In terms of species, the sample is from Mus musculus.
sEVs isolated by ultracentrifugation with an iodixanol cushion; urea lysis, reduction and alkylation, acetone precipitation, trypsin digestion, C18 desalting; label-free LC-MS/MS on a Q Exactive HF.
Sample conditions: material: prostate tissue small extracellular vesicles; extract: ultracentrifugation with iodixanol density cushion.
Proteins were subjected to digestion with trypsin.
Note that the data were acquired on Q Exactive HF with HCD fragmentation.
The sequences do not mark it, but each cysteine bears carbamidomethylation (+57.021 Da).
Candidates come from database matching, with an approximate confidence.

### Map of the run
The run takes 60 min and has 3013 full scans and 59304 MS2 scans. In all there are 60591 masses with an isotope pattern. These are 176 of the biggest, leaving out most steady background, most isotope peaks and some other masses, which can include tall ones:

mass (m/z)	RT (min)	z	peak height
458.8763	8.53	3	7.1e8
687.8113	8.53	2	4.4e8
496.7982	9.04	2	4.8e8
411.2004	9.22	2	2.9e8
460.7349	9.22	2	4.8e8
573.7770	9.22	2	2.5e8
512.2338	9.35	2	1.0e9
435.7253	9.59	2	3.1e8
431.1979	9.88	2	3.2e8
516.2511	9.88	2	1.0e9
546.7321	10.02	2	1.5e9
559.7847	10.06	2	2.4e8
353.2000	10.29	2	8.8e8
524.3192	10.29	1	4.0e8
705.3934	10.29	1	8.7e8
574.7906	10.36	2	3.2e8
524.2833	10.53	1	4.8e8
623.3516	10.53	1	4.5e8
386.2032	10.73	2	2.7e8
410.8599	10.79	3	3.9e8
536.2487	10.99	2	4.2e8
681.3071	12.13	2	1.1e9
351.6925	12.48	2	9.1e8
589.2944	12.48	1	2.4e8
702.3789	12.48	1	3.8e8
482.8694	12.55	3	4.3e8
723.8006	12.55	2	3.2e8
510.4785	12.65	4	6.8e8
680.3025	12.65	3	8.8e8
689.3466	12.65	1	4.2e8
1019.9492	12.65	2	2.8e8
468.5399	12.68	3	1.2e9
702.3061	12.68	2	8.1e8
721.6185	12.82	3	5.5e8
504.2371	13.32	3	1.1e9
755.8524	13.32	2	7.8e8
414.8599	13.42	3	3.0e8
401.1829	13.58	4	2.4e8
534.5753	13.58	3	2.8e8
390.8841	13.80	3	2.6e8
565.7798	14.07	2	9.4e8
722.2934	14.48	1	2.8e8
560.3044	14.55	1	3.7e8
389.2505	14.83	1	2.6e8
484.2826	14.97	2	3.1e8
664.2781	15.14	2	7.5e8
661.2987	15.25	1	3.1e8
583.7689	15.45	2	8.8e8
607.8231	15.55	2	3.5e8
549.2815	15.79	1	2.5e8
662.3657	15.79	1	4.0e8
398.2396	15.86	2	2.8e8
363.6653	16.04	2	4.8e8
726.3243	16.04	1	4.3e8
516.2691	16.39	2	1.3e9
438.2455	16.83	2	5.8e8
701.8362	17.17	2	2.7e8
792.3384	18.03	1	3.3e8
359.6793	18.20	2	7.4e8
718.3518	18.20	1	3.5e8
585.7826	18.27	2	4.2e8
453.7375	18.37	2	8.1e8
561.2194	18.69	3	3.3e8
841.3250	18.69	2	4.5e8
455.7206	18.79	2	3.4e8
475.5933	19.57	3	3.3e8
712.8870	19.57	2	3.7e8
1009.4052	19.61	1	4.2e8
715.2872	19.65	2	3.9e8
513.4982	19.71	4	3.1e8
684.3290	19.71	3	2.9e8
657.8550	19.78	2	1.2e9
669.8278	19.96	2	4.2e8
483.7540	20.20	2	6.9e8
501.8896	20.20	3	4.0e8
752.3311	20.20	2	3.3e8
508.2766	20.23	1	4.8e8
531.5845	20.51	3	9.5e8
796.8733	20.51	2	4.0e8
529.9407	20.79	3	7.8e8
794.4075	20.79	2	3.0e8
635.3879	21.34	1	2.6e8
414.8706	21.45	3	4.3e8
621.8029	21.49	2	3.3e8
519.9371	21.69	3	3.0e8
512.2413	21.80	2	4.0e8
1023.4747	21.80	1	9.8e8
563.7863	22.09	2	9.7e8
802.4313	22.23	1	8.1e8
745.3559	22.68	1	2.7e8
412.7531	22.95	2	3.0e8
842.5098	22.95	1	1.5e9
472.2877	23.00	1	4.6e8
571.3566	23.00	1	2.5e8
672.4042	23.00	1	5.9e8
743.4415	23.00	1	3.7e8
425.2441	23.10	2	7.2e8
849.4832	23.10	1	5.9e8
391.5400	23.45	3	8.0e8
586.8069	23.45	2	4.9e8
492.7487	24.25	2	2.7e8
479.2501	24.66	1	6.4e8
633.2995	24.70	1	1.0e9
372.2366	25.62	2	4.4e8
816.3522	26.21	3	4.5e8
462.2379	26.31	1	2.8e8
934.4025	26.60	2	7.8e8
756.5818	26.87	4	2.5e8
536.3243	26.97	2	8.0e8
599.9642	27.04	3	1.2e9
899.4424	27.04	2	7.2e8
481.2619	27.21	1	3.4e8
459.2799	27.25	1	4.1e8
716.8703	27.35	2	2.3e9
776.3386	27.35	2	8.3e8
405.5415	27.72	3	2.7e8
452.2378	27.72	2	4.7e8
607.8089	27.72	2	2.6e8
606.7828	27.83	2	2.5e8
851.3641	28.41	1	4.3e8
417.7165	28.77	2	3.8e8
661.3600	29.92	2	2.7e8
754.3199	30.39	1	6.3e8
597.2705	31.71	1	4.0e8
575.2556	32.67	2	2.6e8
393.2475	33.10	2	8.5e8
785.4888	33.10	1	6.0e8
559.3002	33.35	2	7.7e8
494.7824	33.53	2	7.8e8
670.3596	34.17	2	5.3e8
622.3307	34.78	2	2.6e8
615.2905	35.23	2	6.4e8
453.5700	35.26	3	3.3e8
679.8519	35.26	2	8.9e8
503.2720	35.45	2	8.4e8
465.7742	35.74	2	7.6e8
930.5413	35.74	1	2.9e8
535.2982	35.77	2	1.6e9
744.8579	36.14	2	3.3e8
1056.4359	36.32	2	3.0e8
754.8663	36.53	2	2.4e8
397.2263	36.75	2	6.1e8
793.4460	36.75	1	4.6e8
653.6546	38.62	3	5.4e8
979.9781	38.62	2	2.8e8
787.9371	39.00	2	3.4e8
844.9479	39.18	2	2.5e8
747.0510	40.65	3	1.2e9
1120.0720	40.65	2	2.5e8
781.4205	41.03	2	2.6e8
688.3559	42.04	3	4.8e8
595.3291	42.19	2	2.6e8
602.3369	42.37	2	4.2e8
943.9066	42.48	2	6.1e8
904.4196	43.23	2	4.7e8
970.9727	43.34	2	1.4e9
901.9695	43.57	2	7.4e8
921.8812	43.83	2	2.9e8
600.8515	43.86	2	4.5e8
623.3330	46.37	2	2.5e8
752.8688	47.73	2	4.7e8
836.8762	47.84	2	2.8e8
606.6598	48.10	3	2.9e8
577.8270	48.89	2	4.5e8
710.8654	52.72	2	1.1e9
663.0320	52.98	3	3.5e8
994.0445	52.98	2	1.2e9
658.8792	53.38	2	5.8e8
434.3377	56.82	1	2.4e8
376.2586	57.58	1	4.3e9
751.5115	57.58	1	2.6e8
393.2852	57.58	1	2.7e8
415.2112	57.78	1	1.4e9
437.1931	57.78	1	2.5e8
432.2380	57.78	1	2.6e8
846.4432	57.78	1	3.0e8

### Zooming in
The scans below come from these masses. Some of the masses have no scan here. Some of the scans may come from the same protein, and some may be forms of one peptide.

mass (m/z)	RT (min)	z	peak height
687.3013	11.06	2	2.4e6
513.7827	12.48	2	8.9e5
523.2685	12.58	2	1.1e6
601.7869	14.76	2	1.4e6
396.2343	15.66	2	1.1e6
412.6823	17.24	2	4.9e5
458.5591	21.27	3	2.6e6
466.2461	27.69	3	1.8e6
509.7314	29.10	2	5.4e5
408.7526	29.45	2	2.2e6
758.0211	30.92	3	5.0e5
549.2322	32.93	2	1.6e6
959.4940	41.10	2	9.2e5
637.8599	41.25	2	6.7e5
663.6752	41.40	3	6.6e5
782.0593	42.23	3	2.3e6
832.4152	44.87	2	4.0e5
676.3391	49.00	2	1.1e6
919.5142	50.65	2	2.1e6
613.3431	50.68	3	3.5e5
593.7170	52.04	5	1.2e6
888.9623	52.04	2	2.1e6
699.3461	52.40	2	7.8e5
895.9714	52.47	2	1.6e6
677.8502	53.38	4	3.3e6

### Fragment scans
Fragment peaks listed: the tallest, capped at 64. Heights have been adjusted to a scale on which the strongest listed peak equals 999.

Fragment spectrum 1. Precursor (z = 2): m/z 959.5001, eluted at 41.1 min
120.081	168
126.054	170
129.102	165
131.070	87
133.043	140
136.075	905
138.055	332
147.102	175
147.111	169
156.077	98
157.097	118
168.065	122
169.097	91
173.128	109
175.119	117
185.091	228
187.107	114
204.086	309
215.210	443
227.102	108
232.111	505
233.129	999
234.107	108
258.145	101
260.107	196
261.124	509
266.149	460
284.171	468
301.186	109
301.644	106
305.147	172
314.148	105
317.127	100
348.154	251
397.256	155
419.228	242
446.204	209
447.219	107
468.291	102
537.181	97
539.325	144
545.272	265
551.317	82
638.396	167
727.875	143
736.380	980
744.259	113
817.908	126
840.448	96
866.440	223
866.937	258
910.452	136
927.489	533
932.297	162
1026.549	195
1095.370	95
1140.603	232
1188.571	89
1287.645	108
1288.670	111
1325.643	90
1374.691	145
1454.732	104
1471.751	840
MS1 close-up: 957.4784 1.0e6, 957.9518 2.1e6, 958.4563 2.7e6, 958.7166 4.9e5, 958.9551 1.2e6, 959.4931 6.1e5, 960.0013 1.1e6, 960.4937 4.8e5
Fragment ions: 147.111 is y1+, 284.171 is y2+, 397.256 is y3+, 468.291 is y4+, 539.325 is y5+, 638.396 is y6+, 840.448 is y8+, 927.489 is y9+, 1026.549 is y10+, 1140.603 is y11+, 1287.645 is y12+, 1374.691 is y13+, 1471.751 is y14+, 736.380 is y14++, 817.908 is y15++, 866.440 is y16++, 187.107 is b2+, 447.219 is b4+, 129.102 is y1-H2O+, 910.452 is y9-NH3+, 1454.732 is y14-NH3+, 727.875 is y14-NH3++, 169.097 is b2-H2O+, 266.149 is b3-H2O+, 419.228 is a4+, 157.097 is internal-SP-CO, 185.091 is internal-SP, 233.129 is internal-PY-CO, 261.124 is internal-PY, 348.154 is internal-SPY, 446.204 is internal-PSFN, 545.272 is internal-PSFNV, 120.081 is immonium F, 136.075 is immonium Y, 866.937 is y16++ isotope
Assignment: VSPYPSFNVSSDVAALHK (90%)

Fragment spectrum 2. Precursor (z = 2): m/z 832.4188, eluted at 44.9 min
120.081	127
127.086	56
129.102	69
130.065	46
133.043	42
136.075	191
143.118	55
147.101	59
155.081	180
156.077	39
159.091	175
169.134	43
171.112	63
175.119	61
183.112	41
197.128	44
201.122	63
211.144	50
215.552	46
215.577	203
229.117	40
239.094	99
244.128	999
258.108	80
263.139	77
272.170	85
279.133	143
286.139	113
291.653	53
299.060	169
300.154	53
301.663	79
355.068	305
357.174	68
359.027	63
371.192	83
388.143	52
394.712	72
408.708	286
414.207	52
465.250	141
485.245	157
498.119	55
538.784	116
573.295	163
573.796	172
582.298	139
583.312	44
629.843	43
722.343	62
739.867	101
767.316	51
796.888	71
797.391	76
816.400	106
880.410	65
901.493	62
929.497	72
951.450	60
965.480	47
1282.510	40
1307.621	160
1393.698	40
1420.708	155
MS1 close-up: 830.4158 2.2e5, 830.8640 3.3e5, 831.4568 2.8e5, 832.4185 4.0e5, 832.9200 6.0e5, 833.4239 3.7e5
Fragment ions: 244.128 is y3+, 171.112 is b2+, 286.139 is b3+, 357.174 is b4+, 1307.621 is b14+, 1420.708 is b15+, 143.118 is a2+, 258.108 is internal-ADA, 300.154 is internal-DAL, 371.192 is internal-ADAL
Assignment: VADALASAAGHLDDLPGA (85%)

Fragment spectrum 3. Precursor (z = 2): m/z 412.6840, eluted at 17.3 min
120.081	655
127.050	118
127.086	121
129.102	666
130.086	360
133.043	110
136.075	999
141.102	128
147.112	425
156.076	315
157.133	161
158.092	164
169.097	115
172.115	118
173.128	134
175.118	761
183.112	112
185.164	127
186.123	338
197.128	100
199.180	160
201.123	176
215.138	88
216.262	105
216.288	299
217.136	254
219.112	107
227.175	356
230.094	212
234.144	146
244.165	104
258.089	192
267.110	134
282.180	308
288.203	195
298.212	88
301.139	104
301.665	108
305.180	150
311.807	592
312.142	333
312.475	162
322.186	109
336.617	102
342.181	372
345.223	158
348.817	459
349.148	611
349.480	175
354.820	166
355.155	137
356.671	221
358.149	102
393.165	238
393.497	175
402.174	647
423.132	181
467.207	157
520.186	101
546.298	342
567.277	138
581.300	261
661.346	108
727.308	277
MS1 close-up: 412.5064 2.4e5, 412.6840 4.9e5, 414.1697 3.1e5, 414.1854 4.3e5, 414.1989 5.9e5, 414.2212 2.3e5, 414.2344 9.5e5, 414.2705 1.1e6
Fragment ions: 147.112 is y1+, 234.144 is y2+, 305.180 is y3+, 567.277 is y5+, 727.308 is y6+, 258.089 is b2+, 520.186 is b4+, 129.102 is y1-H2O+, 130.086 is y1-NH3+, 355.155 is y6-H2O++, 230.094 is a2+, 120.081 is immonium F, 133.043 is immonium C(cam)
Assignment: PCFDASK (95%)

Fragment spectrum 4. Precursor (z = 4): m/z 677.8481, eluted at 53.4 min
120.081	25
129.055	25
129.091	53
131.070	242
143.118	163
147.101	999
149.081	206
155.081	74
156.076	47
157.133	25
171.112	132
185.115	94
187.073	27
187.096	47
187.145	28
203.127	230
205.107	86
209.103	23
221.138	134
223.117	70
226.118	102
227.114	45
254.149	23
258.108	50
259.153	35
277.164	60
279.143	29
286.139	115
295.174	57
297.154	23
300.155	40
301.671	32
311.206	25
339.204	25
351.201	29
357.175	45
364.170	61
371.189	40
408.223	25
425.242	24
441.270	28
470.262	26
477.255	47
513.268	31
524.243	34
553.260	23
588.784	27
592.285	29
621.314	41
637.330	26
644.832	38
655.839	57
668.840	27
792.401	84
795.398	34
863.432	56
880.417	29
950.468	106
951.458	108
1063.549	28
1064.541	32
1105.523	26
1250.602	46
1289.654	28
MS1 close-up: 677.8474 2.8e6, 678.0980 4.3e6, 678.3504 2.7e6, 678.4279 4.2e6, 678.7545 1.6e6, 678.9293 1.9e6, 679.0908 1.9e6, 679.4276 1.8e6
Compared with scan 2, the neutral mass is about 1044.54 Da heavier. Recurring here: scan 2's b2+, b3+ and b4+.
Fragment ions: 156.076 is y1+, 227.114 is y2+, 364.170 is y3+, 477.255 is y4+, 592.285 is y5+, 792.401 is y7+, 863.432 is y8+, 950.468 is y9+, 1063.549 is y10+, 644.832 is y13++, 171.112 is b2+, 286.139 is b3+, 357.175 is b4+, 470.262 is b5+, 209.103 is y2-H2O+, 143.118 is a2+, 226.118 is internal-PGA, 258.108 is internal-ADA, 300.155 is internal-DAL, 339.204 is internal-LPGA, 371.189 is internal-ADAL
Assignment: VADALASAAGHLDDLPGALSALSDLHAH (99%)

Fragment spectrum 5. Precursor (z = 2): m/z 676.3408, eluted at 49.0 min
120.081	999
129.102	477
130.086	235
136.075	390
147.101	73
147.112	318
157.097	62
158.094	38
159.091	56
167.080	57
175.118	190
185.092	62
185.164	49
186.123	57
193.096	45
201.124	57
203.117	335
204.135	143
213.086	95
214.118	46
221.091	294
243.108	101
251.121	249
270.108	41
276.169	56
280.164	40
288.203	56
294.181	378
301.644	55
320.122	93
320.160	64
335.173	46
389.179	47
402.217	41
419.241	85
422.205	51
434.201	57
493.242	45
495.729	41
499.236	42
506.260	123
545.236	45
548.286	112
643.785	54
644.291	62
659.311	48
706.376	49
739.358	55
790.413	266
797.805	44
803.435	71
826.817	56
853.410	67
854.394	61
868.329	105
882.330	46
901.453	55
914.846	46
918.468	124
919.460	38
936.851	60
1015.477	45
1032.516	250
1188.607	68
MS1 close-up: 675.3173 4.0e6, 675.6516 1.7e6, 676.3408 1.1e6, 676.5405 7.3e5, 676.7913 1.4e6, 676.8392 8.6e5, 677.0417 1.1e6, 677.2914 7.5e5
Fragment ions: 175.118 is y1+, 288.203 is y2+, 419.241 is y3+, 548.286 is y4+, 790.413 is y6+, 918.468 is y7+, 1032.516 is y8+, 1188.607 is y10+, 221.091 is b2+, 320.160 is b3+, 434.201 is b4+, 158.094 is y1-NH3+, 402.217 is y3-NH3+, 659.311 is y5-H2O+, 901.453 is y7-NH3+, 1015.477 is y8-NH3+, 545.236 is b5-NH3+, 193.096 is a2+, 136.075 is immonium Y
Assignment: YGVNQLEEMLR (99%)

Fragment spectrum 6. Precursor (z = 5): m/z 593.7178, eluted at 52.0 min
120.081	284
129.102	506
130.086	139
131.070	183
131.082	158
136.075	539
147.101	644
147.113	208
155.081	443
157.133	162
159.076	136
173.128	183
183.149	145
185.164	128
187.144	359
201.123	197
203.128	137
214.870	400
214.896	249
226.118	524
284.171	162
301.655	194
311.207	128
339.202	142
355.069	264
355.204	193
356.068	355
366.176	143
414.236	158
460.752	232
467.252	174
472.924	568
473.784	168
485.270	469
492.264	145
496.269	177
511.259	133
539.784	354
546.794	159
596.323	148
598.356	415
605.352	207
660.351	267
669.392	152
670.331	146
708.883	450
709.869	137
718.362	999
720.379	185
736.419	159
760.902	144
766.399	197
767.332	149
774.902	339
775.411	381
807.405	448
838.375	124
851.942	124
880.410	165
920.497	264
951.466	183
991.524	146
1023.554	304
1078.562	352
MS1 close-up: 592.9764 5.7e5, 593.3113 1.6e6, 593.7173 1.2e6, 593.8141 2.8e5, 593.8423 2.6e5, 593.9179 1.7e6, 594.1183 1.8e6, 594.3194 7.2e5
Fragment ions: 147.113 is y1+, 284.171 is y2+, 355.204 is y3+, 492.264 is y4+, 605.352 is y5+, 720.379 is y6+, 807.405 is y7+, 920.497 is y8+, 460.752 is y8++, 991.524 is y9+, 496.269 is y9++, 1078.562 is y10+, 539.784 is y10++, 596.323 is y11++, 660.351 is y13++, 708.883 is y14++, 472.924 is y14+++, 414.236 is b4+, 485.270 is b5+, 598.356 is b6+, 669.392 is b7+, 546.794 is b12++, 718.362 is b15++, 774.902 is b16++, 851.942 is b18++, 129.102 is y1-H2O+, 130.086 is y1-NH3+, 766.399 is b16-NH3++, 131.082 is internal-AS-CO, 155.081 is internal-PG, 159.076 is internal-AS, 173.128 is internal-LS-CO, 201.123 is internal-LS, 226.118 is internal-PGA, 339.202 is internal-LPGA, 366.176 is internal-HLD
Assignment: KVADALASAAGHLDDLPGALSALSDLHAHK (99%)

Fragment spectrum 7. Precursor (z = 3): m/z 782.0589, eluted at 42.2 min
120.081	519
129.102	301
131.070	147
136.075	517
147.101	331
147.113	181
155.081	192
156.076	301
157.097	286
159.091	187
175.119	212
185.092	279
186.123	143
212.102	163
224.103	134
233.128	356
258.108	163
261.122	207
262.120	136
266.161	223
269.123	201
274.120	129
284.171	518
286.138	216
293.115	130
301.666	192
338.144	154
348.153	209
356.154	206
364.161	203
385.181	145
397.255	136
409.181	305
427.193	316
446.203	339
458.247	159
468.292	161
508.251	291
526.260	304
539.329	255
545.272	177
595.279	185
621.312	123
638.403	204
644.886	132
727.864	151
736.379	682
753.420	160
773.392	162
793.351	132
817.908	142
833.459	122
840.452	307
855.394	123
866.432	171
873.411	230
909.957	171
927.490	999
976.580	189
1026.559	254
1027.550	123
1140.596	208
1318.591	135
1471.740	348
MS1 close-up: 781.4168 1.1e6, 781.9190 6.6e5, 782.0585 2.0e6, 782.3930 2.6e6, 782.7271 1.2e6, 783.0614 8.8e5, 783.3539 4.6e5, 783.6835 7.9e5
Compared with scan 1, the neutral mass is about 426.17 Da heavier. Recurring here: that scan's y8+, y9+, y10+, y11+, y14+, y14++, y15++ and y16++.
Fragment ions: 147.113 is y1+, 284.171 is y2+, 397.255 is y3+, 468.292 is y4+, 539.329 is y5+, 638.403 is y6+, 753.420 is y7+, 840.452 is y8+, 927.490 is y9+, 1026.559 is y10+, 1140.596 is y11+, 1471.740 is y14+, 736.379 is y14++, 817.908 is y15++, 866.432 is y16++, 909.957 is y17++, 212.102 is b3+, 269.123 is b4+, 356.154 is b5+, 427.193 is b6+, 526.260 is b7+, 873.411 is b10+, 1318.591 is b14+, 129.102 is y1-H2O+, 266.161 is y2-H2O+, 727.864 is y14-NH3++, 338.144 is b5-H2O+, 409.181 is b6-H2O+, 508.251 is b7-H2O+, 595.279 is b8-H2O+, 855.394 is b10-H2O+, 155.081 is internal-GP, 157.097 is internal-SP-CO, 185.092 is internal-SP, 233.128 is internal-PY-CO, 261.122 is internal-PY, 262.120 is internal-FN, 286.138 is internal-DVA, 348.153 is internal-SPY, 446.203 is internal-PSFN, 545.272 is internal-PSFNV, 120.081 is immonium F, 136.075 is immonium Y
Assignment: GGPGSAVSPYPSFNVSSDVAALHK (99%)

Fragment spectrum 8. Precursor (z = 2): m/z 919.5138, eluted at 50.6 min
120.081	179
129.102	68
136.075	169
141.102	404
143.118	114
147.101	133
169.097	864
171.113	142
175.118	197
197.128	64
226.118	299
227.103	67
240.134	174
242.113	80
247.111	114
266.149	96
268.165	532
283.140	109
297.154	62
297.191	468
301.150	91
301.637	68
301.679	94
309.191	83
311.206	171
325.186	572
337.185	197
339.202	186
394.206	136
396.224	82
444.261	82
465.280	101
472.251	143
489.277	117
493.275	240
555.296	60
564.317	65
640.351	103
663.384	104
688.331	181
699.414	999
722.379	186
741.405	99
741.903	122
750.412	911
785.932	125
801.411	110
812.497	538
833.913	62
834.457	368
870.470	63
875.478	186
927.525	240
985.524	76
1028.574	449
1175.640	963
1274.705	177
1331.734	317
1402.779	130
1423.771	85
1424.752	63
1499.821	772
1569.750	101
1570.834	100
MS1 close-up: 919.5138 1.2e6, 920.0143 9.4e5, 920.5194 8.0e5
Fragment ions: 175.118 is y1+, 489.277 is y4+, 699.414 is y6+, 812.497 is y7+, 927.525 is y8+, 1028.574 is y9+, 1175.640 is y10+, 1274.705 is y11+, 1331.734 is y12+, 1402.779 is y13+, 1499.821 is y14+, 750.412 is y14++, 785.932 is y15++, 834.457 is y16++, 171.113 is b2+, 268.165 is b3+, 339.202 is b4+, 564.317 is b7+, 663.384 is b8+, 472.251 is y4-NH3+, 741.405 is y14-H2O++, 741.903 is y14-NH3++, 143.118 is a2+, 311.206 is a4+, 141.102 is internal-AP-CO, 169.097 is internal-AP, 226.118 is internal-PAG, 240.134 is internal-APA, 266.149 is internal-PAP, 297.154 is internal-APAG, 325.186 is internal-PAGV, 337.185 is internal-APAP, 394.206 is internal-PAPAG, 493.275 is internal-PAPAGV, 120.081 is immonium F
Assignment: VAPAPAGVFTDIPISNIR (99%)

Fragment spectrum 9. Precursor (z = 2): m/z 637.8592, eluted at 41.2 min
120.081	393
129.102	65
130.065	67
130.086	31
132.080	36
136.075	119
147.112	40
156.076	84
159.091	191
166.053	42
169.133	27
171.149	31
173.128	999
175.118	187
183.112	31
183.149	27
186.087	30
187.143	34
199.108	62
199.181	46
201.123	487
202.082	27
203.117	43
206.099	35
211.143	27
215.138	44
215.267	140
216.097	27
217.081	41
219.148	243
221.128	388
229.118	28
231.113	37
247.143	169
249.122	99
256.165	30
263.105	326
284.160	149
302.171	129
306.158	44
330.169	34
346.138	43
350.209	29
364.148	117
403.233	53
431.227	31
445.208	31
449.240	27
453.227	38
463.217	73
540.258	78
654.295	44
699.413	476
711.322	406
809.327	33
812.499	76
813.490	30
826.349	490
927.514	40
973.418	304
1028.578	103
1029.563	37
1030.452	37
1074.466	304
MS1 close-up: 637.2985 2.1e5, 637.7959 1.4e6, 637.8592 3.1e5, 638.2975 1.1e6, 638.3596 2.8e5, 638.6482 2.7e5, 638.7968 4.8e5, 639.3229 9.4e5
Compared with scan 8, this peptide measures about 563.31 Da lighter. Recurring here: that scan's y1+, y6+, y7+, y8+ and y9+.
Fragment ions: 175.118 is y1+, 699.413 is y6+, 350.209 is y6++, 812.499 is y7+, 927.514 is y8+, 1028.578 is y9+, 247.143 is b2+, 463.217 is b4+, 445.208 is b4-H2O+, 219.148 is a2+, 346.138 is internal-FTD-H2O, 364.148 is internal-FTD, 120.081 is immonium F
Assignment: VFTDIPISNIR (99%)

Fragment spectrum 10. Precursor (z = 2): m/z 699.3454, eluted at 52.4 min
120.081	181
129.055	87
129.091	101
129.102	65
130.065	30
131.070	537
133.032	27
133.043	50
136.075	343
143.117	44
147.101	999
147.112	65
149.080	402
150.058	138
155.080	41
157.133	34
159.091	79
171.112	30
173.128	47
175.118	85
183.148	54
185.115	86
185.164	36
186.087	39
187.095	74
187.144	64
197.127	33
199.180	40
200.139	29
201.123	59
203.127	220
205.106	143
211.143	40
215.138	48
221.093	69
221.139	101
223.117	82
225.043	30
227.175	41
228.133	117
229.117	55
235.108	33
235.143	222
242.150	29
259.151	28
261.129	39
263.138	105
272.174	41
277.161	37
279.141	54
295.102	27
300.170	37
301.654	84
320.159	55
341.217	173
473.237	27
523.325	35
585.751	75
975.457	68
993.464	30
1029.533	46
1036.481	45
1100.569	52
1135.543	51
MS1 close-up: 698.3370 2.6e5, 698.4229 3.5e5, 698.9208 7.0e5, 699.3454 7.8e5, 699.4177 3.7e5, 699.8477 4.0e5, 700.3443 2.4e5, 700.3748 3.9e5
Fragment ions: 147.112 is y1+, 473.237 is y3+, 1036.481 is y8+, 1135.543 is y9+, 263.138 is b2+, 129.102 is y1-H2O+, 235.143 is a2+, 120.081 is immonium F, 136.075 is immonium Y
Assignment: YVVGMFDLYYK (90%)

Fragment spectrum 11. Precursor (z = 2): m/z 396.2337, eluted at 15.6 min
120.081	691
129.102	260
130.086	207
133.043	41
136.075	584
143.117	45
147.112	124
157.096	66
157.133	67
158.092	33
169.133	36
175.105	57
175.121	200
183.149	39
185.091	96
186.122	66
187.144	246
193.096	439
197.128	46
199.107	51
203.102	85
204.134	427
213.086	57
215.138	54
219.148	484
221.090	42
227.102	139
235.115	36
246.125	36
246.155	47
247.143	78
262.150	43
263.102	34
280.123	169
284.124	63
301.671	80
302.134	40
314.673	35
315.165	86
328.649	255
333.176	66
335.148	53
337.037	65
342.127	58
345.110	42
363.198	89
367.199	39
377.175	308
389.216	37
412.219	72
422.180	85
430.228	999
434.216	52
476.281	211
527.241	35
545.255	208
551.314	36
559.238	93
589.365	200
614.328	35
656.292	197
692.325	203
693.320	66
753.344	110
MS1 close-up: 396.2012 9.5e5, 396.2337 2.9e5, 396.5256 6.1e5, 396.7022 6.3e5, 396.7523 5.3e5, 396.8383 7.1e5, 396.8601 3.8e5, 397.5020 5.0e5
Fragment ions: 175.121 is y1+, 262.150 is y2+, 363.198 is y3+, 476.281 is y4+, 589.365 is y5+, 203.102 is b2+, 158.092 is y1-NH3+, 185.091 is b2-H2O+, 175.105 is a2+
Assignment: TTILTSR (85%)

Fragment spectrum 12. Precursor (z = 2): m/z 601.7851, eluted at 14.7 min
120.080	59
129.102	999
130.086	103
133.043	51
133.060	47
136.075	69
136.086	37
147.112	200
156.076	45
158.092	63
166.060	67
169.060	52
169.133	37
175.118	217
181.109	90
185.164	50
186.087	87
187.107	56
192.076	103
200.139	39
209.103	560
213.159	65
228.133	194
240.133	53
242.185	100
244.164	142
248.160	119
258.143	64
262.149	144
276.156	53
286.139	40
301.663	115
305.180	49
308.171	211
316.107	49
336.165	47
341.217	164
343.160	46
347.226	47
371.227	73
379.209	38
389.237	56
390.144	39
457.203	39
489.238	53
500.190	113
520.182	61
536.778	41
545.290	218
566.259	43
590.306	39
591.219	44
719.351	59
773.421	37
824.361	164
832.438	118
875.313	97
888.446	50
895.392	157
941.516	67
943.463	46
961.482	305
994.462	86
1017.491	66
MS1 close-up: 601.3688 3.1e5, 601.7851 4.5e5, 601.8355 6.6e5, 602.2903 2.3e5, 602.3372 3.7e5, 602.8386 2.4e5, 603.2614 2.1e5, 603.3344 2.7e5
Fragment ions: 147.112 is y1+, 305.180 is y3+, 824.361 is y7+, 895.392 is y8+, 994.462 is y9+, 566.259 is y10++, 209.103 is b2+, 308.171 is b3+, 379.209 is b4+, 129.102 is y1-H2O+, 130.086 is y1-NH3+, 181.109 is a2+, 520.182 is internal-PCFD, 591.219 is internal-PCFDA, 120.080 is immonium F, 133.043 is immonium C(cam)
Assignment: AHVAPCFDASK (99%)

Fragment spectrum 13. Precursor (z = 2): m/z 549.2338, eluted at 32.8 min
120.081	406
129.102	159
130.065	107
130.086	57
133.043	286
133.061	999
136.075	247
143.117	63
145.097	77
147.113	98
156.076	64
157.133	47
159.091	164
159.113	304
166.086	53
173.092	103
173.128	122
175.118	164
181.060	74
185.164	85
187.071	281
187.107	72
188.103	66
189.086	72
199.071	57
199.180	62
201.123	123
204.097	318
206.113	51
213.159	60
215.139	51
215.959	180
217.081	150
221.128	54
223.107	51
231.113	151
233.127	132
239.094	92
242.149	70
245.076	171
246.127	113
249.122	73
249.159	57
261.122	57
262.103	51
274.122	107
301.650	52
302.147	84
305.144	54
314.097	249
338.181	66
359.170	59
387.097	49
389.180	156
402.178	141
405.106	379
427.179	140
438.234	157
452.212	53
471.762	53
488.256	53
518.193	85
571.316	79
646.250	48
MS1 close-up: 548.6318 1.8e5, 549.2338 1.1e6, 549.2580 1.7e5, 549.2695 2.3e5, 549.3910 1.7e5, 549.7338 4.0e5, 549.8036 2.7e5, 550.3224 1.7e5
Fragment ions: 133.061 is y1+, 204.097 is y2+, 305.144 is y3+, 452.212 is y4+, 245.076 is b2+, 405.106 is b3+, 518.193 is b4+, 646.250 is b5+, 187.071 is y2-NH3+, 387.097 is b3-H2O+, 217.081 is a2+, 402.178 is internal-CLQ, 120.081 is immonium F, 133.043 is immonium C(cam)
Assignment: DECLQFTAN (99%)

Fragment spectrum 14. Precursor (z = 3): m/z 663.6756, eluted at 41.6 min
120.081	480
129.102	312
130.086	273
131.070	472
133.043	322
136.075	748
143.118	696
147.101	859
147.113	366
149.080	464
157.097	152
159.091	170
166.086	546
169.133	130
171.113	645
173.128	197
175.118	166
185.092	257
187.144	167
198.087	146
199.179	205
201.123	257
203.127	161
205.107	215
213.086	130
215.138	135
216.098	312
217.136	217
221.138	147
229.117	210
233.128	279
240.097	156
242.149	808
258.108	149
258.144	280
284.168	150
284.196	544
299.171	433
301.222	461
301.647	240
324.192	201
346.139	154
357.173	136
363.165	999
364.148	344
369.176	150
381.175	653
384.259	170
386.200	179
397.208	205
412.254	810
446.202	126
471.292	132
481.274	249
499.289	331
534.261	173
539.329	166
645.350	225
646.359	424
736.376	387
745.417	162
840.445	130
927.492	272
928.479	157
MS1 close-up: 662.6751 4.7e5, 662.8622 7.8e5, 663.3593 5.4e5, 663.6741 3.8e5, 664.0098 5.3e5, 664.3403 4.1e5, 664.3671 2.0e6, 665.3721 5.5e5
Compared with scan 1, this peptide measures about 71.02 Da heavier. The peaks in common include scan 1's y1+, y2+, y5+, y8+, y9+ and y14++.
Fragment ions: 147.113 is y1+, 284.168 is y2+, 539.329 is y5+, 840.445 is y8+, 927.492 is y9+, 736.376 is y14++, 171.113 is b2+, 258.144 is b3+, 129.102 is y1-H2O+, 130.086 is y1-NH3+, 143.118 is a2+, 242.149 is internal-VAA, 357.173 is internal-DVAA, 446.202 is internal-PSFN, 120.081 is immonium F, 136.075 is immonium Y
Assignment: AVSPYPSFNVSSDVAALHK (90%)

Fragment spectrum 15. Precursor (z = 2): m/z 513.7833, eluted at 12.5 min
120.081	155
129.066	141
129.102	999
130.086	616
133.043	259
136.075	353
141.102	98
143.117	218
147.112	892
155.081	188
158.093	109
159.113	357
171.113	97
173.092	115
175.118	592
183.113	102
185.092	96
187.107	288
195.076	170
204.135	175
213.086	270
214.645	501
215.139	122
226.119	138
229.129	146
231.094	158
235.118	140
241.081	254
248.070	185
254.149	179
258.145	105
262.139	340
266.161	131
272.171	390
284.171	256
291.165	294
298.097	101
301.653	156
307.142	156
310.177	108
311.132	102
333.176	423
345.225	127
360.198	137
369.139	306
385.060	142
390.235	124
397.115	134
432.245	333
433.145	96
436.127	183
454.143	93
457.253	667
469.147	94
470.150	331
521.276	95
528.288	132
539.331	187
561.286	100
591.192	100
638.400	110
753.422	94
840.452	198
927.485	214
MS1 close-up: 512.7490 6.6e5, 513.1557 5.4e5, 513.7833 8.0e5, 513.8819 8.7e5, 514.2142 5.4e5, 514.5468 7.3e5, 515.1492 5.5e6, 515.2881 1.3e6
Compared with scan 1, this peptide measures about 891.43 Da lighter. Shared peaks include scan 1's b2+, y1+, y2+, y5+, y6+, y8+ and y9+.
Fragment ions: 147.112 is y1+, 284.171 is y2+, 539.331 is y5+, 638.400 is y6+, 753.422 is y7+, 840.452 is y8+, 927.485 is y9+, 187.107 is b2+, 129.102 is y1-H2O+, 130.086 is y1-NH3+, 266.161 is y2-H2O+, 159.113 is a2+
Assignment: VSSDVAALHK (99%)

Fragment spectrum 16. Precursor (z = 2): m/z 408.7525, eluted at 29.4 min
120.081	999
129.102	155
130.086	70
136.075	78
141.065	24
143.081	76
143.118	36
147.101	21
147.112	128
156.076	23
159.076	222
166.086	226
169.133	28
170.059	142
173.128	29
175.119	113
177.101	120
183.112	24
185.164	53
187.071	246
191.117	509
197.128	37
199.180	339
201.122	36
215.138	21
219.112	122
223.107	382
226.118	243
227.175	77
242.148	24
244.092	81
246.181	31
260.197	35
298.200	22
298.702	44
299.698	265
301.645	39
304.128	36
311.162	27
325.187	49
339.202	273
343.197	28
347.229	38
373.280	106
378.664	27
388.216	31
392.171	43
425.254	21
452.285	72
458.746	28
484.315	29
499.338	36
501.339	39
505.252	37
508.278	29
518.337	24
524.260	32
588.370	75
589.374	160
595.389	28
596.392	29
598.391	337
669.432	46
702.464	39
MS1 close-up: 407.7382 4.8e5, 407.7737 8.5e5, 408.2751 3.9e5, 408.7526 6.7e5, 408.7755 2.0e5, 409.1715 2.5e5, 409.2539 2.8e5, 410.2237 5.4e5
Fragment ions: 147.112 is y1+, 260.197 is y2+, 373.280 is y3+, 501.339 is y4+, 598.391 is y5+, 299.698 is y5++, 669.432 is y6+, 219.112 is b2+, 129.102 is y1-H2O+, 130.086 is y1-NH3+, 484.315 is y4-NH3+, 191.117 is a2+, 339.202 is internal-PQL, 452.285 is internal-PQLL, 120.081 is immonium F
Assignment: FAPQLLK (99%)

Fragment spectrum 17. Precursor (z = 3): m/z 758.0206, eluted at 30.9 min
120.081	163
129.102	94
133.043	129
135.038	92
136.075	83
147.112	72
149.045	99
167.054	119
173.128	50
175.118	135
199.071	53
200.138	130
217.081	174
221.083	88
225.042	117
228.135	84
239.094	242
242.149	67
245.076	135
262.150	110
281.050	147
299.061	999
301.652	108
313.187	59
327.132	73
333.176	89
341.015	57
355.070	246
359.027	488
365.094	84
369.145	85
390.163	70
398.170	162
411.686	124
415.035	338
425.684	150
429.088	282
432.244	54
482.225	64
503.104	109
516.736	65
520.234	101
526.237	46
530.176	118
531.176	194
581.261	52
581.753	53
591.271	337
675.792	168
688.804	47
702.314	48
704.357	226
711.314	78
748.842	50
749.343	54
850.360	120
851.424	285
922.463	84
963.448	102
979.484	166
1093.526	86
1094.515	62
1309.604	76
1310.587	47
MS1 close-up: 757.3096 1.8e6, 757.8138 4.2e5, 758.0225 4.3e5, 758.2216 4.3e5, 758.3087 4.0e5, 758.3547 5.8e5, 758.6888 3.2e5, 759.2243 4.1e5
Fragment ions: 175.118 is y1+, 262.150 is y2+, 591.271 is y5+, 704.357 is y6+, 851.424 is y7+, 922.463 is y8+, 979.484 is y9+, 1093.526 is y10+, 1309.604 is y12+, 520.234 is b5+, 369.145 is b7++, 850.360 is b8+, 425.684 is b8++, 963.448 is b9+, 482.225 is b9++, 675.792 is b13++, 711.314 is b14++, 516.736 is b10-H2O++, 581.261 is b11-H2O++, 702.314 is b14-H2O++, 120.081 is immonium F, 133.043 is immonium C(cam)
Assignment: TSHGHCGLLSENGAFLAEESR (99%)

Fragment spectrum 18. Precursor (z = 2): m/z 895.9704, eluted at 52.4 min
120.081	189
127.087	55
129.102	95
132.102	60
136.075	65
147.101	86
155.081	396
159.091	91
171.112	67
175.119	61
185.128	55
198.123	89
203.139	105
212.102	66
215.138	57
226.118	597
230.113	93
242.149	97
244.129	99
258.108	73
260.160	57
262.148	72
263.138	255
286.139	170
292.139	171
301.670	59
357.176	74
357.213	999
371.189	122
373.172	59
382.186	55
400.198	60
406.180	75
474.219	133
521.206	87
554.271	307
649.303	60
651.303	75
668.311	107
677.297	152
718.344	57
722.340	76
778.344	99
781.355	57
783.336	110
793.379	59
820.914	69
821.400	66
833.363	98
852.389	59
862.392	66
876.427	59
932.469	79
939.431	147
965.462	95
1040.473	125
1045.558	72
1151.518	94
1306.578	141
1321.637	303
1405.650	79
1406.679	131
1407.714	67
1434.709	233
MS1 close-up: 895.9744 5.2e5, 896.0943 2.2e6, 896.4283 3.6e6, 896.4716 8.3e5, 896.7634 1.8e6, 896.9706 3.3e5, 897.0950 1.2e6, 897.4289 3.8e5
Fragment ions: 132.102 is y1+, 203.139 is y2+, 260.160 is y3+, 357.213 is y4+, 185.128 is b2+, 371.189 is b4+, 1321.637 is b14+, 1434.709 is b15+, 242.149 is y3-H2O+, 212.102 is internal-ASA-H2O, 226.118 is internal-PGA, 230.113 is internal-ASA, 258.108 is internal-ADA
Assignment: IADALASAAGHLDDLPGAL (90%)

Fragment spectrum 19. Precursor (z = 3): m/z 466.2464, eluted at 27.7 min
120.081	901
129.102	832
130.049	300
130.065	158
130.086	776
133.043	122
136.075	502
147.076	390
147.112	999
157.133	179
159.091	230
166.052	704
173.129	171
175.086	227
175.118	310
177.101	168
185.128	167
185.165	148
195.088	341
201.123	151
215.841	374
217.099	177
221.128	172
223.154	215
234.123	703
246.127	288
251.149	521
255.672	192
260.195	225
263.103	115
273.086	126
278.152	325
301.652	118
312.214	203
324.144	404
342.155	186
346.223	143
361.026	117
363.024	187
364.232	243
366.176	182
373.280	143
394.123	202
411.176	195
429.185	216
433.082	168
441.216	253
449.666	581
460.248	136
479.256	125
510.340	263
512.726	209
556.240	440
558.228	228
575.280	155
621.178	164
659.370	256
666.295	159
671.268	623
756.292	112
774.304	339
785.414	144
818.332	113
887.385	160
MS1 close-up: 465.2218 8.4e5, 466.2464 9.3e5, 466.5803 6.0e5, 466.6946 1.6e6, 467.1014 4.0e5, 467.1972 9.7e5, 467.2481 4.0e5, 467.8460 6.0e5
Fragment ions: 147.112 is y1+, 260.195 is y2+, 373.280 is y3+, 510.340 is y4+, 255.672 is y4++, 312.214 is y5++, 195.088 is b2+, 342.155 is b3+, 429.185 is b4+, 558.228 is b5+, 774.304 is b7+, 887.385 is b8+, 512.726 is b9++, 129.102 is y1-H2O+, 130.086 is y1-NH3+, 324.144 is b3-H2O+, 411.176 is b4-H2O+, 756.292 is b7-H2O+, 364.232 is internal-IHI, 366.176 is internal-DIH, 479.256 is internal-DIHI, 120.081 is immonium F
Assignment: HGFSETDIHILK (99%)

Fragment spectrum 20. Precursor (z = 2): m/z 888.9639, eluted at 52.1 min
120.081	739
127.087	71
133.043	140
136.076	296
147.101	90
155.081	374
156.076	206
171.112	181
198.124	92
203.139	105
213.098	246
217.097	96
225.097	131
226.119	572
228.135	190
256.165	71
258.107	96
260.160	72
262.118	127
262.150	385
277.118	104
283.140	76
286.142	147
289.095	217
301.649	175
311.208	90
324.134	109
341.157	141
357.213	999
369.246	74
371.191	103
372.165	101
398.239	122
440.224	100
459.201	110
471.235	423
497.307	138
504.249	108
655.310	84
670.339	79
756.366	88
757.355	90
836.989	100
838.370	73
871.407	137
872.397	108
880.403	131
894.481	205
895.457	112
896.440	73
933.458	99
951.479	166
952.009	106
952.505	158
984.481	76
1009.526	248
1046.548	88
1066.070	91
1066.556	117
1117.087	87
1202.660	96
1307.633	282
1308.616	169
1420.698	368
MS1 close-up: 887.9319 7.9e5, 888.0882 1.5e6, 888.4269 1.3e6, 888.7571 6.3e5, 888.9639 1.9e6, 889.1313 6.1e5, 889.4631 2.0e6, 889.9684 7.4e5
Relative to scan 2, the neutral mass is about 113.09 Da heavier. Shared peaks include scan 2's b2+, b3+, b14+ and b15+. Shifted by that mass: scan 2's y3+ to 357.213 (y4+ here).
Fragment ions: 203.139 is y2+, 260.160 is y3+, 357.213 is y4+, 171.112 is b2+, 286.142 is b3+, 1307.633 is b14+, 1420.698 is b15+
Assignment: VADALASAAGHLDDLPGAL (55%)

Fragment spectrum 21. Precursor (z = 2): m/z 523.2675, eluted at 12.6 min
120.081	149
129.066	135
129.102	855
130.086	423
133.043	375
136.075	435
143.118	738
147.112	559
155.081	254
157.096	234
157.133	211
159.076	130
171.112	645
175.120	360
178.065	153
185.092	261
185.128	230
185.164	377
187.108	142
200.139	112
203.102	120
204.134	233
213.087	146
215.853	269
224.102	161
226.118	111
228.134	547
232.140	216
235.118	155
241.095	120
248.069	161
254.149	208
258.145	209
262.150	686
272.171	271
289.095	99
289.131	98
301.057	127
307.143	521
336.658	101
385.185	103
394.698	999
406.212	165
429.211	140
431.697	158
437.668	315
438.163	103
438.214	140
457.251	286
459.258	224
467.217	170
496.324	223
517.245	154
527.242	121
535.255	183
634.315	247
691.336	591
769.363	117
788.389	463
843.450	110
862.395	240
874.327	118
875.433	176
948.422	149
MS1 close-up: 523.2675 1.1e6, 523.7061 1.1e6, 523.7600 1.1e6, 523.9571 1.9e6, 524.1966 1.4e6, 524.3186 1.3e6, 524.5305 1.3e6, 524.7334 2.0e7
Fragment ions: 175.120 is y1+, 262.150 is y2+, 634.315 is y6+, 691.336 is y7+, 788.389 is y8+, 394.698 is y8++, 438.214 is y9++, 171.112 is b2+, 258.145 is b3+, 429.211 is y9-H2O++, 143.118 is a2+, 527.242 is internal-PGGSID
Assignment: VASPGGSIDSR (99%)

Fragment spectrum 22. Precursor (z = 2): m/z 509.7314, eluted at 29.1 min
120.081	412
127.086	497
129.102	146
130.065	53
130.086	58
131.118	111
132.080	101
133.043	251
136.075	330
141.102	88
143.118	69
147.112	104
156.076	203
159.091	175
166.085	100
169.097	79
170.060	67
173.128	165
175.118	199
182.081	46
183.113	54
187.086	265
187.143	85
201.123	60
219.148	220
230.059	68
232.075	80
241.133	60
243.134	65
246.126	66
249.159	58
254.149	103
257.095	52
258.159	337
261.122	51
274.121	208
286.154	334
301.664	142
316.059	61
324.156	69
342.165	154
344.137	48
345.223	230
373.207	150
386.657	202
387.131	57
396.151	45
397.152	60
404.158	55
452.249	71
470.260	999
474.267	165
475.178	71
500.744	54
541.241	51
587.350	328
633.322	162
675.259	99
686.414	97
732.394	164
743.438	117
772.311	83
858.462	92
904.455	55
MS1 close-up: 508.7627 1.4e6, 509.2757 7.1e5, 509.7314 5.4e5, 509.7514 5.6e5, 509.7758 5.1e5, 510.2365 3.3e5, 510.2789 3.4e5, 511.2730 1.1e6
Fragment ions: 156.076 is y1+, 344.137 is y3+, 475.178 is y4+, 675.259 is y6+, 772.311 is y7+, 386.657 is y7++, 219.148 is a2+, 120.081 is immonium F
Assignment: FVPAEMGMH (75%)

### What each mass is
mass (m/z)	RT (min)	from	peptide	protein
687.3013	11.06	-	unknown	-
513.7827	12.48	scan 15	VSSDVAALHK	Anxa1
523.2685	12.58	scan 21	VASPGGSIDSR	Flna
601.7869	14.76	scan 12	AHVAPCFDASK	Flna
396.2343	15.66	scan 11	TTILTSR	Anxa1
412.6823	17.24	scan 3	PCFDASK	Flna
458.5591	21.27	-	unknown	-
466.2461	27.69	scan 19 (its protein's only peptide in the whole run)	HGFSETDIHILK	Lcn5 (rests on one peptide)
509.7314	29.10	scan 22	FVPAEMGMH (uncertain)	Flna, if the peptide is right
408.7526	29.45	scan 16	FAPQLLK	Alad
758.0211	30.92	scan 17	TSHGHCGLLSENGAFLAEESR	Alad
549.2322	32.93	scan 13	DECLQFTAN	Psmb6
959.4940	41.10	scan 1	VSPYPSFNVSSDVAALHK	Anxa1
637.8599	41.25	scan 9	VFTDIPISNIR	Dlat
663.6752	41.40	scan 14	AVSPYPSFNVSSDVAALHK	Anxa1
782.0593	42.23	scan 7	GGPGSAVSPYPSFNVSSDVAALHK	Anxa1
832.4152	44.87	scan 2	VADALASAAGHLDDLPGA	Hba (or a close relative)
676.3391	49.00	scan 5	YGVNQLEEMLR	Alad
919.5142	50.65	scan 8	VAPAPAGVFTDIPISNIR	Dlat
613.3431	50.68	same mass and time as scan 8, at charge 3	VAPAPAGVFTDIPISNIR	Dlat
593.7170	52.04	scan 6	KVADALASAAGHLDDLPGALSALSDLHAHK	Hba (or a close relative)
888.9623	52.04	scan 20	VADALASAAGHLDDLPGAL (uncertain)	Hba (or a close relative), if the peptide is right
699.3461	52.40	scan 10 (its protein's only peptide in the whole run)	YVVGMFDLYYK	Alox15 (rests on one peptide)
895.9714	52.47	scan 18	IADALASAAGHLDDLPGAL	a variant or close relative of Hba
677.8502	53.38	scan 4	VADALASAAGHLDDLPGALSALSDLHAH	Hba (or a close relative)

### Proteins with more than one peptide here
- Scans 1, 7, 11, 14 and 15: 5 peptides of Annexin A1 (Anxa1, P10107). These scans cover residues 30-53 and 222-228 of its 346 residues.
- Scans 2, 4, 6 and 18: 4 peptides of Hemoglobin subunit alpha (Hba, P01942) or of its close relatives. Scan 20 may belong here too.
- Scans 3, 12 and 21: 3 peptides of Filamin-A (Flna, Q8BTM8). These scans cover residues 14-24 and 1152-1162 of its 2647 residues. Scan 22 may belong here too.
- Scans 5, 16 and 17: 3 peptides of Delta-aminolevulinic acid dehydratase (Alad, P10518). These scans cover residues 56-66, 127-147 and 319-325 of its 330 residues.
- Scans 8 and 9: 2 peptides of Dihydrolipoyllysine-residue acetyltransferase component of pyruvate dehydrogenase complex, mitochondrial (Dlat, Q8BMF4). These scans cover residues 407-424 of its 642 residues.